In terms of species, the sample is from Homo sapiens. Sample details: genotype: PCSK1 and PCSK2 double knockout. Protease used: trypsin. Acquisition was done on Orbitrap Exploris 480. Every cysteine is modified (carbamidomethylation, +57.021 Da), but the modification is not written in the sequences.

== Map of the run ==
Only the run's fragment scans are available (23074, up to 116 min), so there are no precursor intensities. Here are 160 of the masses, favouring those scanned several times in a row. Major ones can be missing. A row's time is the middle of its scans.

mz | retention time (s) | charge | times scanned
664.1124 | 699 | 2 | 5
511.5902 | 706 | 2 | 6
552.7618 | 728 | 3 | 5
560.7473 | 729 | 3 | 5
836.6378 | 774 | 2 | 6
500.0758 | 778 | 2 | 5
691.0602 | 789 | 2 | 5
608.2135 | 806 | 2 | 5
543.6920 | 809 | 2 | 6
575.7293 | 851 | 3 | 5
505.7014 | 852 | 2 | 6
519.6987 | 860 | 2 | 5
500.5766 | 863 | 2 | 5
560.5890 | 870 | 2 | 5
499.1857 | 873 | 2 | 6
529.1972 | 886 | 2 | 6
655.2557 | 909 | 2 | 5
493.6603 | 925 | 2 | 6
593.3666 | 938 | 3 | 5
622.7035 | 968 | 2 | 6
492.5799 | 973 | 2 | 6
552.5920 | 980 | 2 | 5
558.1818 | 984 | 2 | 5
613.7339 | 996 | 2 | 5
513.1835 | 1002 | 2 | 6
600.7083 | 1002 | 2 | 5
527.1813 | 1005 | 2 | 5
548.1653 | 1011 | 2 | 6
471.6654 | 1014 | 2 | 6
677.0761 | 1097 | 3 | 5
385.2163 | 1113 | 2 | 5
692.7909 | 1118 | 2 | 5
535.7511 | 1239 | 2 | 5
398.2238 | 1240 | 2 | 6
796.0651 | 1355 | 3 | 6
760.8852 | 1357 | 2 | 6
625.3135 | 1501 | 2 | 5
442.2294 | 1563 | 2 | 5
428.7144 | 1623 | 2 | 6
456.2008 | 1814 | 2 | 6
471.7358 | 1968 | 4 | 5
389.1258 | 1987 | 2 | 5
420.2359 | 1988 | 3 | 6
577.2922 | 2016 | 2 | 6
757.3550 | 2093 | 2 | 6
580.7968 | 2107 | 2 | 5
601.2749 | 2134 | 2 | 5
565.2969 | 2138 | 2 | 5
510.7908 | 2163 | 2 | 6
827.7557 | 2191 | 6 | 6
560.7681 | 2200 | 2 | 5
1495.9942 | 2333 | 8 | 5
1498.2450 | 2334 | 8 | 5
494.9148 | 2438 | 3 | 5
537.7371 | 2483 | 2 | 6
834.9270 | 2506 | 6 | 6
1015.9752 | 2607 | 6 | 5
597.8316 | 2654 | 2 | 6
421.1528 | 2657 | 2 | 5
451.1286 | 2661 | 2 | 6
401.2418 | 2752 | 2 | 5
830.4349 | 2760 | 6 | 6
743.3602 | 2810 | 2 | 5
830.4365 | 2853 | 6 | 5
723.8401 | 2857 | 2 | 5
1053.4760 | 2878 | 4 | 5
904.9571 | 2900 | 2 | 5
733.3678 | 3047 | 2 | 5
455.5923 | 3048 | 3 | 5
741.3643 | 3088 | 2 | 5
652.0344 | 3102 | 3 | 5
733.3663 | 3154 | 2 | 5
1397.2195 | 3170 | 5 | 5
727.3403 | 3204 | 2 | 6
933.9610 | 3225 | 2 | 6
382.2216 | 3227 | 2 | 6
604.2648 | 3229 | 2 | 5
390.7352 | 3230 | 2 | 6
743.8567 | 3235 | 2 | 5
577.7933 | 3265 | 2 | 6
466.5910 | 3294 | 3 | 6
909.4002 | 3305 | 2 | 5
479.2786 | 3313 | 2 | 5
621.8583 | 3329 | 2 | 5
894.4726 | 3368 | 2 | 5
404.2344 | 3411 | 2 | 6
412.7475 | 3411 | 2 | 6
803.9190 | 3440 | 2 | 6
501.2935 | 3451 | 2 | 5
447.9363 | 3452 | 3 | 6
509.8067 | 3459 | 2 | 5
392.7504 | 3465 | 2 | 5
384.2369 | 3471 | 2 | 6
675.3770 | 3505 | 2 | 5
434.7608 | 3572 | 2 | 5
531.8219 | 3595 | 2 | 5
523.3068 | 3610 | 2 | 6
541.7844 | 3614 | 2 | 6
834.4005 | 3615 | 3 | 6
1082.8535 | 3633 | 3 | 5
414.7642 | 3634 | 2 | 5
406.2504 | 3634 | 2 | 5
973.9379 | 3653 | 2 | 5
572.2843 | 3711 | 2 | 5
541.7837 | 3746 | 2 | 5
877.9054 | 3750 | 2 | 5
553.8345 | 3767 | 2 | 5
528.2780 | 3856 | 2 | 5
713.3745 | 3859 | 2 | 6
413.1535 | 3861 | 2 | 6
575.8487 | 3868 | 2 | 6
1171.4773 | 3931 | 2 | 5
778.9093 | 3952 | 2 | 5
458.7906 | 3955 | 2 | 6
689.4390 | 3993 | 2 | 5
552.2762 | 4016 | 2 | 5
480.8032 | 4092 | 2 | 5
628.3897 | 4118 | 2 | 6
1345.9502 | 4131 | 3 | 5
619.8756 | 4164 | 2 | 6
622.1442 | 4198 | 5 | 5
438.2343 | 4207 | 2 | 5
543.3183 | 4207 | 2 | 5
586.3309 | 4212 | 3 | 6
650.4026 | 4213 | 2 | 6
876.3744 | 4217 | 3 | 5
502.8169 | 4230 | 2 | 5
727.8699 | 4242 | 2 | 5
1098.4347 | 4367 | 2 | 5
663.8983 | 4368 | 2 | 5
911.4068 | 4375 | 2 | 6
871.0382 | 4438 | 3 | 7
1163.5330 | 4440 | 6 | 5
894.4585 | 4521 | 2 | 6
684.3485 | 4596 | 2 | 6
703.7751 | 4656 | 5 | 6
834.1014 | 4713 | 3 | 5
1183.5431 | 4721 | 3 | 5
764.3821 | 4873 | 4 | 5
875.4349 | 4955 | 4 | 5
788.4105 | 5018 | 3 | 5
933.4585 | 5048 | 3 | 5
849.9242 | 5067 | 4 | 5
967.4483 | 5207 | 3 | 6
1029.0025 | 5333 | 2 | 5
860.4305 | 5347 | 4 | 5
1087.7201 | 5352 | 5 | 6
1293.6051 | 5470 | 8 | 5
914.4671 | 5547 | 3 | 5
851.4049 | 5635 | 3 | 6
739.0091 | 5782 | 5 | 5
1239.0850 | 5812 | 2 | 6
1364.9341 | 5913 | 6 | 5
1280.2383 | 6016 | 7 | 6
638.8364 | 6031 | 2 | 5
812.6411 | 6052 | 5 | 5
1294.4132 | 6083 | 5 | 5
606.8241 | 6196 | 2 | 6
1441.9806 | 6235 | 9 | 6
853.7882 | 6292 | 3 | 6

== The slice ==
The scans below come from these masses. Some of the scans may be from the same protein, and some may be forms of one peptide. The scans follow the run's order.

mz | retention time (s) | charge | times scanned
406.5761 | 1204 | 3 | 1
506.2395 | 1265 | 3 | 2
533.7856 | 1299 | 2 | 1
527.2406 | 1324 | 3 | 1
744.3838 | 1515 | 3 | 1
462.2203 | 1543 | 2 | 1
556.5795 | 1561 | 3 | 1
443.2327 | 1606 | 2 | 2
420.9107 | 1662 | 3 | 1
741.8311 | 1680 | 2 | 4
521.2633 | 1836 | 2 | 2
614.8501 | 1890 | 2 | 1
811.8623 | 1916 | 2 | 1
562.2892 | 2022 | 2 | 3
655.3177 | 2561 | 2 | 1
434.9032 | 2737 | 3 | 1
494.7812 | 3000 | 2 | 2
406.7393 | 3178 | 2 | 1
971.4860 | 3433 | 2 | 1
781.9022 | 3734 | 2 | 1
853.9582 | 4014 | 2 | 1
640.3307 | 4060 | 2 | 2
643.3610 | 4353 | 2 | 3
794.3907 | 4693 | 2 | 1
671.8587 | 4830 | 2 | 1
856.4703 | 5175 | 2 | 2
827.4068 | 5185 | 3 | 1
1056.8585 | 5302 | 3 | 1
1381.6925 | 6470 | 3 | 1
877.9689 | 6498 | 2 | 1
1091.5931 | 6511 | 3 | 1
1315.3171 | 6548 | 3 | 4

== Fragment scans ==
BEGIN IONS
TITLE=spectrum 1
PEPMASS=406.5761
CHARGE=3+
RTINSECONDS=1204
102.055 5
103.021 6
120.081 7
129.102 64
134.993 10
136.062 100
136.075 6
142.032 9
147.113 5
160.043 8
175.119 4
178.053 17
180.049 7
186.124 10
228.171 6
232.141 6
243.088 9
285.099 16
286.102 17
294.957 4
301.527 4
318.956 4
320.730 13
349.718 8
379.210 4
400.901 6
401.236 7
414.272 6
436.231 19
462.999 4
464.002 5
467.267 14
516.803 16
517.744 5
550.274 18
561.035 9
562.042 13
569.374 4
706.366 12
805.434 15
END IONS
What each peak is:
120.081,imm F
175.119,y1
186.124,b2
232.141,y2
379.210,y3
400.901,prec-NH3+++
401.236,prec-NH3+++ isotope
436.231,y4
467.267,y9++
516.803,y10++
550.274,y5
569.374,b6
706.366,y7
805.434,y8
Proposed peptides:
* GKVKVGVNGFGR (confidence 0.99)

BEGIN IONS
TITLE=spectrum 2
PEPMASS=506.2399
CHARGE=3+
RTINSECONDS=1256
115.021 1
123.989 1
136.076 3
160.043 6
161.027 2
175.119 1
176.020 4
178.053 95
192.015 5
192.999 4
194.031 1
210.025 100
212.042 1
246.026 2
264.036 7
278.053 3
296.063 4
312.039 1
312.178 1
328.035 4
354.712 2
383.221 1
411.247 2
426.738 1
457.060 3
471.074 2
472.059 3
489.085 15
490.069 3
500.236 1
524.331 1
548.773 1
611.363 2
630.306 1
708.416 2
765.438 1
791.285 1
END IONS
What each peak is:
136.076,imm Y
175.119,y1
312.178,y2
354.712,y6++
383.221,y7++
411.247,y3
426.738,y8++
500.236,prec-H2O+++
524.331,y4
548.773,y10++
611.363,y5
630.306,y11++
708.416,y6
765.438,y7
791.285,b7-H2O
Proposed peptides:
* QEYDESGPSIVHR (confidence 0.90)

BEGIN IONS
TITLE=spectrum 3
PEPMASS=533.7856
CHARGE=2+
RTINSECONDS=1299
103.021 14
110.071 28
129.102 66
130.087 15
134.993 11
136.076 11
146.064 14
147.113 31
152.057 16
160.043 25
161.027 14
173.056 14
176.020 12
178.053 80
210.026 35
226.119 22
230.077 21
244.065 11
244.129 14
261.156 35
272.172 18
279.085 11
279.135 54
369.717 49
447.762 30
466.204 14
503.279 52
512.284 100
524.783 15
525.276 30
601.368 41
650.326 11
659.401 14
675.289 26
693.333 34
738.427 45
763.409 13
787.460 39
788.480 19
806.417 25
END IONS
What each peak is:
110.071,imm H
129.102,y1-H2O
130.087,y1-NH3
147.113,y1
173.056,b1
230.077,b2
244.129,y2-NH3
261.156,y2
369.717,y7++
447.762,y9++
466.204,b4
524.783,prec-H2O++
525.276,prec-NH3++
601.368,y6
693.333,b7
738.427,y7
806.417,b8
Proposed peptides:
* (+43.01)-EGVHGGLINK (confidence 0.90)

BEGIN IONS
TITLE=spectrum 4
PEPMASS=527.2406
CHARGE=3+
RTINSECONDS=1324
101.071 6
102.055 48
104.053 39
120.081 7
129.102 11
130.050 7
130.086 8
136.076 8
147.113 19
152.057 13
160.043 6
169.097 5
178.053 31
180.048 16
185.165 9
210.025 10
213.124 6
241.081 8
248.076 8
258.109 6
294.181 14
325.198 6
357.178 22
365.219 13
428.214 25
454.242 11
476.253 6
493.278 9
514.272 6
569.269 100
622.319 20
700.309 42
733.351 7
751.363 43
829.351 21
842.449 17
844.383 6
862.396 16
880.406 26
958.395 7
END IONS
What each peak is:
101.071,imm Q
102.055,imm E
104.053,imm M
120.081,imm F
129.102,y1-H2O
130.086,y1-NH3
147.113,y1
169.097,internal-PA
258.109,internal-EQ
294.181,y2
325.198,b3
365.219,y3
454.242,b4
476.253,y4-NH3
493.278,y4
569.269,b5
622.319,y5
700.309,b6
733.351,y6-H2O
751.363,y6
829.351,b7
862.396,y7-H2O
880.406,y7
958.395,b8
Proposed peptides:
* RPAEDMEEEQAFK (confidence 0.99)

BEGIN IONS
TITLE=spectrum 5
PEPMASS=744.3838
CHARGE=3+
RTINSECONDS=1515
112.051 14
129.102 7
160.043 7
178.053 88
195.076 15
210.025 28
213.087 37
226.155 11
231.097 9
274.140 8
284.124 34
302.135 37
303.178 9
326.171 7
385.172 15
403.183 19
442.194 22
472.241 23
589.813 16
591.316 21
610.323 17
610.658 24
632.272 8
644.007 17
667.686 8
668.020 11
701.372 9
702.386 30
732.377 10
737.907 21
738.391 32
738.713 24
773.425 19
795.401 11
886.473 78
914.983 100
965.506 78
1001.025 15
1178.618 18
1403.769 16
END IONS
What each peak is:
213.087,b2-H2O
226.155,internal-PK
231.097,b2
274.140,a3
284.124,b3-H2O
302.135,b3
303.178,y2
385.172,b4-H2O
403.183,b4
442.194,b5-H2O
589.813,y10++
644.007,y18+++
667.686,y19+++
668.020,y19+++ isotope
701.372,y20+++
702.386,y12++
737.907,y13++
738.713,prec-NH3+++
773.425,y14++
795.401,y6
886.473,y16++
914.983,y17++
965.506,y18++
1001.025,y19++
1178.618,y10
1403.769,y12
Proposed peptides:
* (+42.01)-STATGPEAAPKPSAKSIYEQR (confidence 0.99)

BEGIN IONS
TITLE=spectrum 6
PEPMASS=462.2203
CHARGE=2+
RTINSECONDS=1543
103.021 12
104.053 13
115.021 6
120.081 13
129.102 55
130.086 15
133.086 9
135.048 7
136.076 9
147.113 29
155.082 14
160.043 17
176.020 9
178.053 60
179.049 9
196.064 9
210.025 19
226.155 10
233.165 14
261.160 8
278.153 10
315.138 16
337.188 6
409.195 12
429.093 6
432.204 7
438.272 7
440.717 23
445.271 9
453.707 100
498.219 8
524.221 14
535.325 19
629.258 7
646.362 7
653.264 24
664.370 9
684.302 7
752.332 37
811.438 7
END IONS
What each peak is:
104.053,imm M
129.102,y1-H2O
130.086,y1-NH3
147.113,y1
278.153,y2
315.138,b5-NH3++
409.195,y3
453.707,prec-NH3++
498.219,b4-NH3
524.221,y4
629.258,b5-NH3
653.264,y5
752.332,y6
Proposed peptides:
* (+43.01)-KVEDMMK (confidence 0.90)

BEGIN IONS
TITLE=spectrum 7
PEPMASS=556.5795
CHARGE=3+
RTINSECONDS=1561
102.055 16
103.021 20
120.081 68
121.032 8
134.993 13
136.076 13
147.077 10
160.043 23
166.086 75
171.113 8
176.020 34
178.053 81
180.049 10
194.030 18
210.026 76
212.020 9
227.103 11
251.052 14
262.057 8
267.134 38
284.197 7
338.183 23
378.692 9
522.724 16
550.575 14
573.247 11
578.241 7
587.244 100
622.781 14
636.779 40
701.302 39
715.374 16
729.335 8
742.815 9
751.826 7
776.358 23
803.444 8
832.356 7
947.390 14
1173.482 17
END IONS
What each peak is:
102.055,imm E
120.081,imm F
166.086,y1
227.103,b2
267.134,y2
522.724,b9++
550.575,prec-H2O+++
578.241,b10-H2O++
587.244,b10++
636.779,b11++
701.302,b12++
729.335,b6
742.815,b13-H2O++
751.826,b13++
1173.482,b10
Proposed peptides:
* PEEVHHGEEEVETF (confidence 0.99)

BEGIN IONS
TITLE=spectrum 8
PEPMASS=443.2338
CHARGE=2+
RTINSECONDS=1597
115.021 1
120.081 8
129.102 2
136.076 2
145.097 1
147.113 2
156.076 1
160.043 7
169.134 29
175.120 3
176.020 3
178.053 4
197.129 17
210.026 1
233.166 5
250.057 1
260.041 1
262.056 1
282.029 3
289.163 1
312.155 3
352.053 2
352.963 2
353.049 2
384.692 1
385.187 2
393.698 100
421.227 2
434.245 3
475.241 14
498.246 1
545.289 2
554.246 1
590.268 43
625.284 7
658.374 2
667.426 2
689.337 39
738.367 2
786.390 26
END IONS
What each peak is:
169.134,a2
175.120,y1
197.129,b2
289.163,y2
312.155,internal-PVD
384.692,y6-H2O++
385.187,y6-NH3++
393.698,y6++
475.241,y3
590.268,y4
689.337,y5
786.390,y6
Proposed peptides:
* VPVDWNR (confidence 0.99)

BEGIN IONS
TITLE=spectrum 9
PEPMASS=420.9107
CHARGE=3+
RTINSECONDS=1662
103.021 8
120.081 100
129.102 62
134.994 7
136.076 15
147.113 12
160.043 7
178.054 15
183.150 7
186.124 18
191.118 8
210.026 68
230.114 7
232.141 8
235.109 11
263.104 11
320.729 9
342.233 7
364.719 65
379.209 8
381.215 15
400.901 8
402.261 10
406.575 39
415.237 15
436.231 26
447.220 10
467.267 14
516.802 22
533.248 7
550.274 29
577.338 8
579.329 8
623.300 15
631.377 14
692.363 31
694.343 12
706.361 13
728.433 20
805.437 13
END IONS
Against scan 1, the neutral mass is about 43.00 Da heavier. Shared peaks include that scan's y2, y3, y4, y5, y7, y8, y9++ and y10++.
What each peak is:
120.081,imm F
232.141,y2
379.209,y3
415.237,prec-NH3+++
436.231,y4
467.267,y9++
516.802,y10++
533.248,y5-NH3
550.274,y5
706.361,y7
805.437,y8
Proposed peptides:
* (+43.01)-GKVKVGVNGFGR (confidence 0.75)

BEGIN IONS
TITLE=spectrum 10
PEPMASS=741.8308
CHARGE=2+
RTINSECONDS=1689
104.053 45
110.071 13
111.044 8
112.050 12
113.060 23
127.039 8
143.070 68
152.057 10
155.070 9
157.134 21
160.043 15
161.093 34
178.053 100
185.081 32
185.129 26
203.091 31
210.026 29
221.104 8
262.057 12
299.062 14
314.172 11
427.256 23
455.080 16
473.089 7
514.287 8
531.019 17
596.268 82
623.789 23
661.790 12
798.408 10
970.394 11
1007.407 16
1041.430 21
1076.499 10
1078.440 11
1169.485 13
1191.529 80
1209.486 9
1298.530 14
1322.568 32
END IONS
What each peak is:
104.053,imm M
157.134,a2
161.093,y2
185.129,b2
314.172,b3
596.268,b10++
661.790,b11++
798.408,b7
970.394,y8
1041.430,y9
1076.499,b9
1169.485,y10
1191.529,b10
1298.530,y11
1322.568,b11
Proposed peptides:
* LAEQAERYDDMAA (confidence 0.99)

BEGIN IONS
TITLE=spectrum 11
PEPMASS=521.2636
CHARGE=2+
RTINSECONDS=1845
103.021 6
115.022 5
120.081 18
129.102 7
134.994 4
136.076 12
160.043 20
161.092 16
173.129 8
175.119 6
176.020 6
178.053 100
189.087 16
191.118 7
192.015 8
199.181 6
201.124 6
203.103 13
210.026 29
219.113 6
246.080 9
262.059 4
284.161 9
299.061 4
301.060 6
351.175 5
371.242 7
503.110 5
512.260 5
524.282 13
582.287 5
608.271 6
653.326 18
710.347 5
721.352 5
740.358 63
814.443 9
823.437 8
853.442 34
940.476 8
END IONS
What each peak is:
136.076,imm Y
161.092,a2
175.119,y1
189.087,b2
284.161,b3-H2O
512.260,prec-H2O++
524.282,y4
653.326,y5
740.358,y6
853.442,y7
940.476,y8
Proposed peptides:
* TSLSEYVSR (confidence 0.99)

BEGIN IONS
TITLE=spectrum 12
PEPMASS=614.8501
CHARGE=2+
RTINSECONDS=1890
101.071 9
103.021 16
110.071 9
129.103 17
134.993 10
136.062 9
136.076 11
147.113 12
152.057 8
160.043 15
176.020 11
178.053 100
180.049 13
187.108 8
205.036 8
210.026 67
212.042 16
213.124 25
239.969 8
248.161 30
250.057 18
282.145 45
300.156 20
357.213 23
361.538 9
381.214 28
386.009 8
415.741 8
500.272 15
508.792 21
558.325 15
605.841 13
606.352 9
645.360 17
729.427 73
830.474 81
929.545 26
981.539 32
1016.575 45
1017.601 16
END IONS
What each peak is:
129.103,y1-H2O
147.113,y1
187.108,internal-VS
213.124,b2
248.161,y2
282.145,b3-H2O
300.156,b3
381.214,b4-H2O
415.741,y7++
500.272,b5
508.792,y9++
558.325,y10++
605.841,prec-H2O++
729.427,y6
830.474,y7
929.545,y8
981.539,b9
1016.575,y9
Proposed peptides:
* (+42.01)-AVSVTPIRDTK (confidence 0.99)

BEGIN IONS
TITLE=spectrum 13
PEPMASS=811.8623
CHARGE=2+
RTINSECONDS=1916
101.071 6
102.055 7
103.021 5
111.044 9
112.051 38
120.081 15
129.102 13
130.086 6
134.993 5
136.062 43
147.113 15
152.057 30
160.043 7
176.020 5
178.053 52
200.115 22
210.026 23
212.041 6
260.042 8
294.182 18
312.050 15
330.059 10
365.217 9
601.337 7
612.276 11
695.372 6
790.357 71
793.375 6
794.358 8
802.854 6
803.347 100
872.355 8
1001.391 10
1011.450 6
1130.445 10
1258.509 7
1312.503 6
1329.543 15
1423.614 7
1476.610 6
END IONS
Compared with scan 4, this peptide measures about 43.01 Da heavier. Recurring here: scan 4's y1, y2 and y3. Shifted by that mass: scan 4's b5 to 612.276, b7 to 872.355.
What each peak is:
101.071,imm Q
102.055,imm E
120.081,imm F
129.102,y1-H2O
130.086,y1-NH3
147.113,y1
200.115,b1
294.182,y2
365.217,y3
612.276,b5
802.854,prec-H2O++
803.347,prec-NH3++
872.355,b7
1011.450,y8
1130.445,b9
1258.509,b10
1312.503,b11-NH3
1329.543,b11
1423.614,y12
1476.610,b12
Proposed peptides:
* (+43.01)-RPAEDMEEEQAFK (confidence 0.80)

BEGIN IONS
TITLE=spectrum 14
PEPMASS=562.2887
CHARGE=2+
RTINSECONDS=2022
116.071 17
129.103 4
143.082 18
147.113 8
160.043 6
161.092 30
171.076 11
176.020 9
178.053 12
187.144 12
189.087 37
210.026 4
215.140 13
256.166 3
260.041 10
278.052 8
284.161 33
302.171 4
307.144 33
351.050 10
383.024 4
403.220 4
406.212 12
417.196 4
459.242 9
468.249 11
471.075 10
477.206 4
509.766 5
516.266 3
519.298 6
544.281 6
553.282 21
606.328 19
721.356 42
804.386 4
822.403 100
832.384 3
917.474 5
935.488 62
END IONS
What each peak is:
129.103,y1-H2O
147.113,y1
161.092,a2
171.076,b2-H2O
187.144,internal-TL-CO
189.087,b2
215.140,internal-TL
284.161,b3-H2O
302.171,b3
307.144,y2
403.220,b4
406.212,y3
417.196,internal-LTDS
459.242,y8-H2O++
468.249,y8++
509.766,y9-H2O++
519.298,y4
553.282,prec-H2O++
606.328,y5
721.356,y6
804.386,y7-H2O
822.403,y7
917.474,y8-H2O
935.488,y8
Proposed peptides:
* STLTDSLVCK (confidence 0.99)

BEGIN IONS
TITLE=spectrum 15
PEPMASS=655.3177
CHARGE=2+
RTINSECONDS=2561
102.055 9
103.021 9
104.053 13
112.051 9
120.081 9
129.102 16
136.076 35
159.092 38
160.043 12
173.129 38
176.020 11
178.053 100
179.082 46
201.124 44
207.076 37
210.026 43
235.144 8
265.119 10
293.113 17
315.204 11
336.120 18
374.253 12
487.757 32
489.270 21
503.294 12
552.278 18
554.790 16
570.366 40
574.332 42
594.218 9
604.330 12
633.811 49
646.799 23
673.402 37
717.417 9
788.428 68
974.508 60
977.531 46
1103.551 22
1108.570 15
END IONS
What each peak is:
102.055,imm E
129.102,y1-H2O
136.076,imm Y
159.092,imm W
179.082,a1
207.076,b1
336.120,b2
374.253,y3
487.757,y8++
503.294,y4
552.278,y9++
574.332,y5
646.799,prec-NH3++
673.402,y6
788.428,y7
974.508,y8
1103.551,y9
Proposed peptides:
* (+43.01)-YEWDVAEARK (confidence 0.85)

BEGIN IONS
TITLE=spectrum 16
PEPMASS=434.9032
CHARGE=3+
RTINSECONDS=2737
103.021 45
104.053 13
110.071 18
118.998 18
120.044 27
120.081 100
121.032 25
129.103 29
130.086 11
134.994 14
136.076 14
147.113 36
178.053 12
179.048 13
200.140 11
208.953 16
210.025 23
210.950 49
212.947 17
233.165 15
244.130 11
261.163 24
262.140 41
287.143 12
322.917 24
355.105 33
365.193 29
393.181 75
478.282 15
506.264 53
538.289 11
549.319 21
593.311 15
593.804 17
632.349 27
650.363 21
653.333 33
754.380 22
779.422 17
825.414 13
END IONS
What each peak is:
104.053,imm M
110.071,imm H
120.081,imm F
129.103,y1-H2O
130.086,y1-NH3
147.113,y1
200.140,a2
244.130,y2-H2O
262.140,y2
365.193,b3
393.181,y3
478.282,b4
506.264,y4
538.289,y9++
549.319,b5
593.311,y10-H2O++
593.804,y10-NH3++
632.349,b6-H2O
650.363,b6
653.333,y5
754.380,y6
779.422,b7-H2O
825.414,y7
Proposed peptides:
* VQHLATFIMDK (confidence 0.99)

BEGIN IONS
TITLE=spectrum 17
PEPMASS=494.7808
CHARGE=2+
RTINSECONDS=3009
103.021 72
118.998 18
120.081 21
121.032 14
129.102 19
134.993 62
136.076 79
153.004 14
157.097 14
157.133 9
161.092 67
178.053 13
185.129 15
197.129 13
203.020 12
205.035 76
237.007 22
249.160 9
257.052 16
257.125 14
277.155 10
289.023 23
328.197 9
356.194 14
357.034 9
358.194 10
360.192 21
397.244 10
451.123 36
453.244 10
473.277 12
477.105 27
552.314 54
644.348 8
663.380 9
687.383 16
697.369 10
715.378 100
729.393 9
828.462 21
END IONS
What each peak is:
129.102,a2
136.076,imm Y
157.097,b2
161.092,y2
257.125,internal-GAGA
328.197,a5
356.194,b5
360.192,internal-PVY
453.244,b6
473.277,internal-PVYL
552.314,b7
687.383,a8
697.369,b8-H2O
715.378,b8
828.462,b9
Proposed peptides:
* VGAGAPVYLAA (confidence 0.99)

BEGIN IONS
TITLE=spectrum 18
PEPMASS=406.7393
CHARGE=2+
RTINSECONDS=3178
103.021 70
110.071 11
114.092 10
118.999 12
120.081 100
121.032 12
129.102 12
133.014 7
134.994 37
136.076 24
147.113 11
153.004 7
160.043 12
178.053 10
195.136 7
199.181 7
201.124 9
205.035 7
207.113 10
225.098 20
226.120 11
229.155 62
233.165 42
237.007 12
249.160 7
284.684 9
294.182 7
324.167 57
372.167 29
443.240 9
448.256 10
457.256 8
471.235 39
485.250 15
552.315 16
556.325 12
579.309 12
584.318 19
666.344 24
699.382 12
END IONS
What each peak is:
110.071,imm H
114.092,y1-H2O
120.081,imm F
229.155,y2
233.165,a2
324.167,internal-SHV
372.167,internal-FSH
457.256,a4
471.235,internal-FSHV
485.250,b4
552.315,y5
556.325,a5
584.318,b5
699.382,y6
Proposed peptides:
* LFSHVPL (confidence 0.95)

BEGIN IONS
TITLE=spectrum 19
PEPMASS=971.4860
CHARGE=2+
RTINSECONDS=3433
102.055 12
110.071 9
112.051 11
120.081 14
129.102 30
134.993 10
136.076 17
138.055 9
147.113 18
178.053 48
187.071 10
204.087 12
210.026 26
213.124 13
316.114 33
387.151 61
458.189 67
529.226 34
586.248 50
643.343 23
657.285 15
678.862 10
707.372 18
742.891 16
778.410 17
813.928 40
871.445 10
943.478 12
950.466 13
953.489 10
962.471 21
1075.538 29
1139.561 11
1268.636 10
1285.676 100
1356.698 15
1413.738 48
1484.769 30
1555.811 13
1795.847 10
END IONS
What each peak is:
102.055,a1
129.102,y1-H2O
147.113,y1
187.071,internal-AD
316.114,b3
387.151,b4
458.189,b5
529.226,b6
586.248,b7
643.343,y10++
657.285,b8
678.862,y11++
707.372,y12++
742.891,y13++
778.410,y14++
813.928,y15++
871.445,y16++
962.471,prec-H2O++
1075.538,y8
1285.676,y10
1413.738,y12
1484.769,y13
1555.811,y14
1795.847,b17
Proposed peptides:
* (+42.01)-SADAAAGAPLPRLCCLEK (confidence 0.99)

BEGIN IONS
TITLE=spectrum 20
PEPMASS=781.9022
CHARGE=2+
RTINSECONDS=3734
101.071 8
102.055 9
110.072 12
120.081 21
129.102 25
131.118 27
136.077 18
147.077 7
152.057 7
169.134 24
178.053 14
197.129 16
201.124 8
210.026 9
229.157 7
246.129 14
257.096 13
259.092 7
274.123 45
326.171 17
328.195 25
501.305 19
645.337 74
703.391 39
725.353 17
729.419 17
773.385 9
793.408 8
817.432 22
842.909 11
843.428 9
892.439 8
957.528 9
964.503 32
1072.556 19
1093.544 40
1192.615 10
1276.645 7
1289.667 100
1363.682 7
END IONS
What each peak is:
102.055,imm E
120.081,imm F
169.134,internal-PV-CO
197.129,internal-PV
246.129,a2
274.123,b2
326.171,internal-PVE
328.195,y3-NH3
645.337,y11++
703.391,y6
725.353,y12++
773.385,prec-NH3++
817.432,y7
964.503,y8
1093.544,y9
1192.615,y10
1289.667,y11
Proposed peptides:
* ICPVEFNPNFVAR (confidence 0.99)

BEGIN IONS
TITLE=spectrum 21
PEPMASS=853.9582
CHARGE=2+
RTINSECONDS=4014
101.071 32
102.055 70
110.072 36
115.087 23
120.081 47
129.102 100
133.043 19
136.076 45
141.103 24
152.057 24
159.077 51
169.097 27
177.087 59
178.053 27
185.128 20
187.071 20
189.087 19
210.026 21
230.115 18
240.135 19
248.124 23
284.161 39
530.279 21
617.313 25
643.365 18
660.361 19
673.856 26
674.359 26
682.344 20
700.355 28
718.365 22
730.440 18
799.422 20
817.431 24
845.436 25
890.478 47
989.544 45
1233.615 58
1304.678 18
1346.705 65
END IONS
Relative to scan 14, this peptide measures about 583.34 Da heavier. The peaks in common include scan 14's b2. Shifted by that mass: scan 14's y1 to 730.440 (y8 here), y2 to 890.478 (y9 here), y3 to 989.544 (y10 here), y6 to 1304.678 (y13 here).
What each peak is:
133.043,imm C(cam)
159.077,y2-H2O
177.087,y2
185.128,internal-IA
189.087,b2
230.115,y3-H2O
248.124,y3
284.161,b3-H2O
617.313,b12++
673.856,b13++
674.359,b13++ isotope
700.355,b7-H2O
718.365,b7
730.440,y8
799.422,b8-H2O
817.431,b8
845.436,prec-NH3++
890.478,y9
989.544,y10
1233.615,b12
1304.678,y13
1346.705,b13
Proposed peptides:
* STLTDSLVCKAGIIASA (confidence 0.99)

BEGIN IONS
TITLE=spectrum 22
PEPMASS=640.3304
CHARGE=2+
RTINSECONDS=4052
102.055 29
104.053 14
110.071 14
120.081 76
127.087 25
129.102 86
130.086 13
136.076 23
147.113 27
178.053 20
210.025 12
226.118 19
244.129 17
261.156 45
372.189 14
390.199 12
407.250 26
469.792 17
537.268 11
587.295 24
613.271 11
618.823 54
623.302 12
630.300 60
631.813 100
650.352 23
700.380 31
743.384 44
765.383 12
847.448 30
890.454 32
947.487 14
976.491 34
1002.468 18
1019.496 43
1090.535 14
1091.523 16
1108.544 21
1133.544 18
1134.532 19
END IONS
What each peak is:
102.055,imm E
120.081,imm F
129.102,y1-H2O
130.086,y1-NH3
147.113,y1
244.129,y2-NH3
261.156,y2
372.189,y3-H2O
390.199,y3
537.268,y4
613.271,b5-NH3
630.300,b5
631.813,prec-NH3++
650.352,y5
743.384,b6
765.383,y6
890.454,b7
1002.468,b8-NH3
1019.496,b8
1133.544,b9
Proposed peptides:
* (+43.01)-RAPFDLFENK (confidence 0.80)

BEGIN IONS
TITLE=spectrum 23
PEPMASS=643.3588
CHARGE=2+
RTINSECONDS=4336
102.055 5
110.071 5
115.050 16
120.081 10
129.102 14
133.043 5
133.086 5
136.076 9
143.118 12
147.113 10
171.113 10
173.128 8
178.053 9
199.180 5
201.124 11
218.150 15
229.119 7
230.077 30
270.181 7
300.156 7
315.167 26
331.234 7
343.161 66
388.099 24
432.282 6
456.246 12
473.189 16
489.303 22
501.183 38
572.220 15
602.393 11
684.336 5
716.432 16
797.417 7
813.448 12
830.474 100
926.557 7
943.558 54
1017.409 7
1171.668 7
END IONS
What each peak is:
115.050,b1
129.102,y1-H2O
143.118,internal-LG-CO
147.113,y1
171.113,internal-LG
201.124,y2-NH3
218.150,y2
229.119,internal-DL
230.077,b2
315.167,a3
331.234,y3
343.161,b3
432.282,y4
456.246,b4
489.303,y5
602.393,y6
684.336,b6
716.432,y7
797.417,b7
813.448,y8-NH3
830.474,y8
943.558,y9
1171.668,y11
Proposed peptides:
* (+43.01)-ADLINNLGTIAK (confidence 0.90)

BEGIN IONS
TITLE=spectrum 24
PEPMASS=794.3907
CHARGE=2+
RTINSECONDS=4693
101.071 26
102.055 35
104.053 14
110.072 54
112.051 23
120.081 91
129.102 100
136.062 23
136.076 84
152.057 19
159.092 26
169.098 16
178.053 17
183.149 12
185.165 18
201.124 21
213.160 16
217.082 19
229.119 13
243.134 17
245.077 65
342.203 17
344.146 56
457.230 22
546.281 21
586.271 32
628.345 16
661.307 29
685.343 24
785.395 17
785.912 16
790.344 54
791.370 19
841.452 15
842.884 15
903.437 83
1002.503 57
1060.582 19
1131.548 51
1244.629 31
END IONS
What each peak is:
101.071,imm Q
102.055,imm E
159.092,imm W
185.165,internal-VL-CO
201.124,internal-EV-CO
213.160,internal-VL
217.082,a2
229.119,internal-EV
243.134,internal-LE
245.077,b2
342.203,internal-EVL
344.146,b3
457.230,b4
546.281,y4
586.271,b5
661.307,y5
685.343,b6
790.344,y6
903.437,y7
1002.503,y8
1131.548,y9
1244.629,y10
Proposed peptides:
* DEVLEVLEDGRQW (confidence 0.99)

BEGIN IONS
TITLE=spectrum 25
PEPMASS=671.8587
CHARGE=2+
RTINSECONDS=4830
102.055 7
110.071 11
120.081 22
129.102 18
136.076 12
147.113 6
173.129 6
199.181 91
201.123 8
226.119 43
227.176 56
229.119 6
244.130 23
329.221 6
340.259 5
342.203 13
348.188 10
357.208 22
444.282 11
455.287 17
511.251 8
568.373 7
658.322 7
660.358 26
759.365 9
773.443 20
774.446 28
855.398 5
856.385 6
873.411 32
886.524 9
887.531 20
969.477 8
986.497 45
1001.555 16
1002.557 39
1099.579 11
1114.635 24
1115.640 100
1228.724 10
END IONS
What each peak is:
120.081,imm F
129.102,y1-H2O
136.076,imm Y
147.113,y1
226.119,b2-H2O
244.130,b2
329.221,a3
340.259,internal-LII
348.188,y3
511.251,y4
658.322,y5
759.365,y6
855.398,y7-H2O
856.385,y7-NH3
873.411,y7
969.477,y8-NH3
986.497,y8
1099.579,y9
Proposed peptides:
* (+43.01)-SLIINTFYSNK (confidence 0.90)

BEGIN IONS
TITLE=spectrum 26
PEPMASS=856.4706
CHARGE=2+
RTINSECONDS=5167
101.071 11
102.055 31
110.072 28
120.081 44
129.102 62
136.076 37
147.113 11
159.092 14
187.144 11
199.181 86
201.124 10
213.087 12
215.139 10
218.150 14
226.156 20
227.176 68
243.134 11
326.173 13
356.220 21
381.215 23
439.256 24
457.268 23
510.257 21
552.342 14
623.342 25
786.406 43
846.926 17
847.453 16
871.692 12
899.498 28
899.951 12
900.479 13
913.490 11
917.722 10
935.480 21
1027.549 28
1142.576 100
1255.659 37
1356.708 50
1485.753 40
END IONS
What each peak is:
101.071,imm Q
102.055,imm E
129.102,y1-H2O
136.076,imm Y
147.113,y1
187.144,internal-TI-CO
199.181,a2
201.124,y2-NH3
215.139,internal-TI
218.150,y2
227.176,b2
243.134,internal-LE
356.220,b3
381.215,y3
439.256,b4-H2O
457.268,b4
510.257,y4
552.342,b5-H2O
623.342,y5
786.406,y6
847.453,prec-H2O++
899.498,y7
1027.549,y8
1142.576,y9
1255.659,y10
1356.708,y11
1485.753,y12
Proposed peptides:
* LLETIDQLYLEYAK (confidence 0.99)

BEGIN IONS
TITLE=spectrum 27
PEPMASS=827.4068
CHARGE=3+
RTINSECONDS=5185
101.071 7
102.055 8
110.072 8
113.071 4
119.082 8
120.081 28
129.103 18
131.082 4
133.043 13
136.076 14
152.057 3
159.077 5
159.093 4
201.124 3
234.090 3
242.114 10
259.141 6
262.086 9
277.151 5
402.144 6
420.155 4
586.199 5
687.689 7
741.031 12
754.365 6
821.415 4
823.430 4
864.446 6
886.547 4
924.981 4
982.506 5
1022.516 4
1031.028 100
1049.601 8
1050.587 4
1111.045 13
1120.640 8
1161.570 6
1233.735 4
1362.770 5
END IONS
What each peak is:
101.071,imm Q
102.055,imm E
129.103,y1-H2O
131.082,a2
133.043,imm C(cam)
136.076,imm Y
159.077,b2
234.090,internal-TC-CO
242.114,b3-H2O
262.086,internal-TC
402.144,b4-H2O
420.155,b4
586.199,internal-PDDEE
741.031,y19+++
886.547,y8
924.981,y16++
982.506,y17++
1022.516,y18-NH3++
1031.028,y18++
1049.601,y9
1111.045,y19++
1120.640,y10
1161.570,y20++
1233.735,y11
1362.770,y12
Proposed peptides:
* ASTCPDDEEIELAYEQVAKALK (confidence 0.90)

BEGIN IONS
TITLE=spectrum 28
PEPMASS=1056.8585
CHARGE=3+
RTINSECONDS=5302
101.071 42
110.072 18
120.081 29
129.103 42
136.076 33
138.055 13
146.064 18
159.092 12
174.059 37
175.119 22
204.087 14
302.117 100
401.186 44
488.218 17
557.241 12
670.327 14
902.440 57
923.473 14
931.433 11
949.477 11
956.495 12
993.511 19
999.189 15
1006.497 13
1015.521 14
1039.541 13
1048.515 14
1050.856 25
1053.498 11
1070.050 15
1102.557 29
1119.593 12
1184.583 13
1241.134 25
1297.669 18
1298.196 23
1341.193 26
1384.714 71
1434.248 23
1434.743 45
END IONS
What each peak is:
101.071,imm Q
136.076,imm Y
146.064,a1
159.092,imm W
174.059,b1
175.119,y1
302.117,b2
401.186,b3
488.218,b4
557.241,b5-H2O
670.327,b6-H2O
902.440,y7
923.473,y24+++
931.433,b8
949.477,y16++
956.495,y25+++
1015.521,y8
1050.856,prec-H2O+++
1070.050,y18++
1102.557,y9
1119.593,y19++
1241.134,y21++
1297.669,y22++
1341.193,y23++
1384.714,y24++
1434.248,y25++
1434.743,b12
Proposed peptides:
* (+42.01)-MQVSSLNEVKIYSLSCGKSLPEWLSDR (confidence 0.99)

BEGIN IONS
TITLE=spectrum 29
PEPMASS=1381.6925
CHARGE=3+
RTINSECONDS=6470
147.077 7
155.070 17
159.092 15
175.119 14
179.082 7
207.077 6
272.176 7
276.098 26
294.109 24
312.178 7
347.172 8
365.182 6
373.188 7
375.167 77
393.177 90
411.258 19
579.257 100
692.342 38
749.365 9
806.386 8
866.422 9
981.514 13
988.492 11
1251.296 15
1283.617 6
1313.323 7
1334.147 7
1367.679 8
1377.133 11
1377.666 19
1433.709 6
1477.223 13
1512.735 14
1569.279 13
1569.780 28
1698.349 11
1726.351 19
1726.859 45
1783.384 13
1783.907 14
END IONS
What each peak is:
159.092,imm W
175.119,y1
179.082,a1
207.077,b1
276.098,b2-H2O
294.109,b2
312.178,y2
365.182,a3
373.188,internal-SVW
375.167,b3-H2O
393.177,b3
579.257,b4
692.342,b5
749.365,b6
806.386,b7
866.422,y15++
981.514,y9
988.492,b9-H2O
1433.709,y24++
1477.223,y25++
1512.735,y26++
1569.279,y27++
1569.780,y27++ isotope
1726.351,y31++
1726.859,y31++ isotope
Proposed peptides:
* (+43.01)-YSVWIGGSILASLSTFQQMWISKQEYDESGPSIVHR (confidence 0.40)

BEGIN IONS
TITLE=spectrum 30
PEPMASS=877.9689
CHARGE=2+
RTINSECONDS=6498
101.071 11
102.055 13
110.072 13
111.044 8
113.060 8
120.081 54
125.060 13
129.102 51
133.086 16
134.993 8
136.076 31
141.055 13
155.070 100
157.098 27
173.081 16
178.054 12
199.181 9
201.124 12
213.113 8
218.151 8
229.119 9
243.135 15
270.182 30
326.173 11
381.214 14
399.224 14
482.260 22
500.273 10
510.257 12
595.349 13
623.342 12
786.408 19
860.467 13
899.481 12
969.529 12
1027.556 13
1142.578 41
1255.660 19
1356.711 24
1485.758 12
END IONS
Relative to scan 26, the neutral mass is about 43.00 Da heavier. Shared peaks include that scan's y4, y5, y6, y8, y9, y10, y11 and y12. Moved by the same mass: scan 26's b3 to 399.224, b4 to 500.273.
What each peak is:
101.071,imm Q
102.055,imm E
129.102,a1
136.076,imm Y
157.098,b1
201.124,y2-NH3
218.151,y2
229.119,internal-ID
243.135,internal-LE
270.182,b2
381.214,y3
399.224,b3
482.260,b4-H2O
500.273,b4
510.257,y4
595.349,b5-H2O
623.342,y5
786.408,y6
969.529,b8
1027.556,y8
1142.578,y9
1255.660,y10
1356.711,y11
1485.758,y12
Proposed peptides:
* (+43.01)-LLETIDQLYLEYAK (confidence 0.90)

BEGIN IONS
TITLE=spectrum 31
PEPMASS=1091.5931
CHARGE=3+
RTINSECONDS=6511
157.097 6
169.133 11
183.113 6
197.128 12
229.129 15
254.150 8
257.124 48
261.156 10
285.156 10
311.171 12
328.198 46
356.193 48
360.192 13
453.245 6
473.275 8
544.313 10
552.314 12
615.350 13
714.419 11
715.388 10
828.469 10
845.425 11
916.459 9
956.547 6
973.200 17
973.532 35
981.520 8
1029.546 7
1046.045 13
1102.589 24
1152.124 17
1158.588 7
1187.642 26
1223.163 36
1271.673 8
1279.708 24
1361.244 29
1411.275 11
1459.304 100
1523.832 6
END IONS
Relative to scan 17, this peptide measures about 2284.21 Da heavier. Shared peaks include that scan's b2, b5, b6, b7, b8 and b9.
What each peak is:
157.097,b2
169.133,internal-PV-CO
197.128,internal-PV
257.124,internal-NAA
261.156,y2
285.156,b4
328.198,a5
356.193,b5
360.192,internal-PVY
453.245,b6
473.275,internal-PVYL
544.313,internal-PVYLA
552.314,b7
615.350,internal-PVYLAA
715.388,b8
828.469,b9
845.425,y8
916.459,y9
981.520,y18++
1029.546,y10
1046.045,y19++
1102.589,y20++
1152.124,y21++
1158.588,y11
1187.642,y22++
1223.163,y23++
1271.673,y12
1279.708,y24++
1361.244,y25++
1459.304,y27++
Proposed peptides:
* VGAGAPVYLAAVLEYLTAEILELAGNAARDNK (confidence 0.99)

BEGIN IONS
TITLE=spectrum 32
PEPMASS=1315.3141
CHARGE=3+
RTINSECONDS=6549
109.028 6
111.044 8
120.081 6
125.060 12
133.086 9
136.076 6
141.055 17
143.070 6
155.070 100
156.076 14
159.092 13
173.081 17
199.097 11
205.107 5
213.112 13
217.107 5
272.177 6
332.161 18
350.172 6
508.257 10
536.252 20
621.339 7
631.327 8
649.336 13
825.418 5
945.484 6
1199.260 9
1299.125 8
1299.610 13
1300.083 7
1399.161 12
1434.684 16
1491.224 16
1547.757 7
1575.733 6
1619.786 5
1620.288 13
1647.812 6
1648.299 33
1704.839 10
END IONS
What each peak is:
120.081,imm F
136.076,imm Y
156.076,y1
159.092,imm W
332.161,b3-H2O
350.172,b3
508.257,a4
536.252,b4
621.339,a5
631.327,b5-H2O
649.336,b5
825.418,y8
945.484,b9-H2O
1399.161,y24++
1434.684,y25++
1491.224,y26++
1547.757,y27++
1575.733,y14
1619.786,y29++
1620.288,y29++ isotope
1648.299,y30++
1704.839,y31++
Proposed peptides:
* YSVWIGGSILASLSTFQQMWISKQEYDESGPSIVH (confidence 0.90)

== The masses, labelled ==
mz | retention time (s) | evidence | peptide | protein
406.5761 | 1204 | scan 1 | GKVKVGVNGFGR | GAPDH
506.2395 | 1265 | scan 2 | QEYDESGPSIVHR | ACTB (or a close relative)
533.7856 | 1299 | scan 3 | (+43.01)-EGVHGGLINK | PFN1
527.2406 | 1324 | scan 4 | RPAEDMEEEQAFK | HNRNPK
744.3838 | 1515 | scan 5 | (+42.01)-STATGPEAAPKPSAKSIYEQR | EPS8L1
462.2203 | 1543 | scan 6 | (+43.01)-KVEDMMK | EEF2
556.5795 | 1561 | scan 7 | PEEVHHGEEEVETF | HSP90AB1 (or a close relative)
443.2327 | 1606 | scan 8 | VPVDWNR | LCP1
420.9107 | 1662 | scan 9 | (+43.01)-GKVKVGVNGFGR (uncertain) | GAPDH, if the peptide is right
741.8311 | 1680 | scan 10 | LAEQAERYDDMAA | YWHAZ (or a close relative)
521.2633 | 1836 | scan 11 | TSLSEYVSR | HSP90AB1
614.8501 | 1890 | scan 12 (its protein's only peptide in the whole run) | (+42.01)-AVSVTPIRDTK | MBNL1 (rests on one peptide)
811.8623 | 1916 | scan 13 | (+43.01)-RPAEDMEEEQAFK (uncertain) | HNRNPK, if the peptide is right
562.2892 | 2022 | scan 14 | STLTDSLVCK | EEF2
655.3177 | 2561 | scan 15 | (+43.01)-YEWDVAEARK | EEF2
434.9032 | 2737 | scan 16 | VQHLATFIMDK | EPS8L2
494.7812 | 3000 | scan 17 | VGAGAPVYLAA | H2AX (or a close relative)
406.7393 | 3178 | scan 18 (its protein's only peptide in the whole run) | LFSHVPL | PRPS1 (or a close relative) (rests on one peptide)
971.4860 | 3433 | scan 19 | (+42.01)-SADAAAGAPLPRLCCLEK | NHERF1
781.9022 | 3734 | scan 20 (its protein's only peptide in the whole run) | ICPVEFNPNFVAR | TRMT112 (rests on one peptide)
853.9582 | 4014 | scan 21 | STLTDSLVCKAGIIASA | EEF2
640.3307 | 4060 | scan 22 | (+43.01)-RAPFDLFENK (uncertain) | HSP90AB1 (or a close relative), if the peptide is right
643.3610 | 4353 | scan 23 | (+43.01)-ADLINNLGTIAK | HSP90AB1 (or a close relative)
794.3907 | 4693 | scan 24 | DEVLEVLEDGRQW | EPS8L2
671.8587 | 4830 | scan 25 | (+43.01)-SLIINTFYSNK | HSP90AB1 (or a close relative)
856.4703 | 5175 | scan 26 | LLETIDQLYLEYAK | ACTN1
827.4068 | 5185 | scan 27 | ASTCPDDEEIELAYEQVAKALK | CLIC1
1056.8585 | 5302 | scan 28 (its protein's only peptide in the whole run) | (+42.01)-MQVSSLNEVKIYSLSCGKSLPEWLSDR | NOL10 (rests on one peptide)
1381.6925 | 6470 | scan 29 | (+43.01)-YSVWIGGSILASLSTFQQMWISKQEYDESGPSIVHR (only a guess) | ACTB (or a close relative), if the peptide is right
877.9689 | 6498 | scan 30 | (+43.01)-LLETIDQLYLEYAK | ACTN1
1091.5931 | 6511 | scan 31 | VGAGAPVYLAAVLEYLTAEILELAGNAARDNK | H2AX (or a close relative)
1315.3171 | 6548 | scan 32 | YSVWIGGSILASLSTFQQMWISKQEYDESGPSIVH | ACTB (or a close relative)

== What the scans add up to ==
- Scans 2 and 32: 2 peptides of Actin, cytoplasmic 1 (ACTB, P60709). These scans cover residues 337-372 of its 375 residues. Each could also come from a close relative. Scan 29 may belong here too.
- Scans 6, 14, 15 and 21: 4 peptides of Elongation factor 2 (EEF2, P13639). These scans cover residues 33-49, 252-258 and 639-648 of its 858 residues.
- Scans 7, 11, 23 and 25: 4 peptides of Heat shock protein HSP 90-beta (HSP90AB1, P08238). These scans cover residues 2-15, 26-36, 96-107 and 467-475 of its 724 residues. 3 of the peptides could also come from a close relative. Scan 22 may belong here too.
- Scans 16 and 24: 2 peptides of Epidermal growth factor receptor kinase substrate 8-like protein 2 (EPS8L2, Q9H6S3). These scans cover residues 54-64 and 516-528 of its 715 residues.
- Scans 17 and 31: 2 peptides of Histone H2AX (H2AX, P16104). These scans cover residues 44-75 of its 143 residues. Each could also come from a close relative.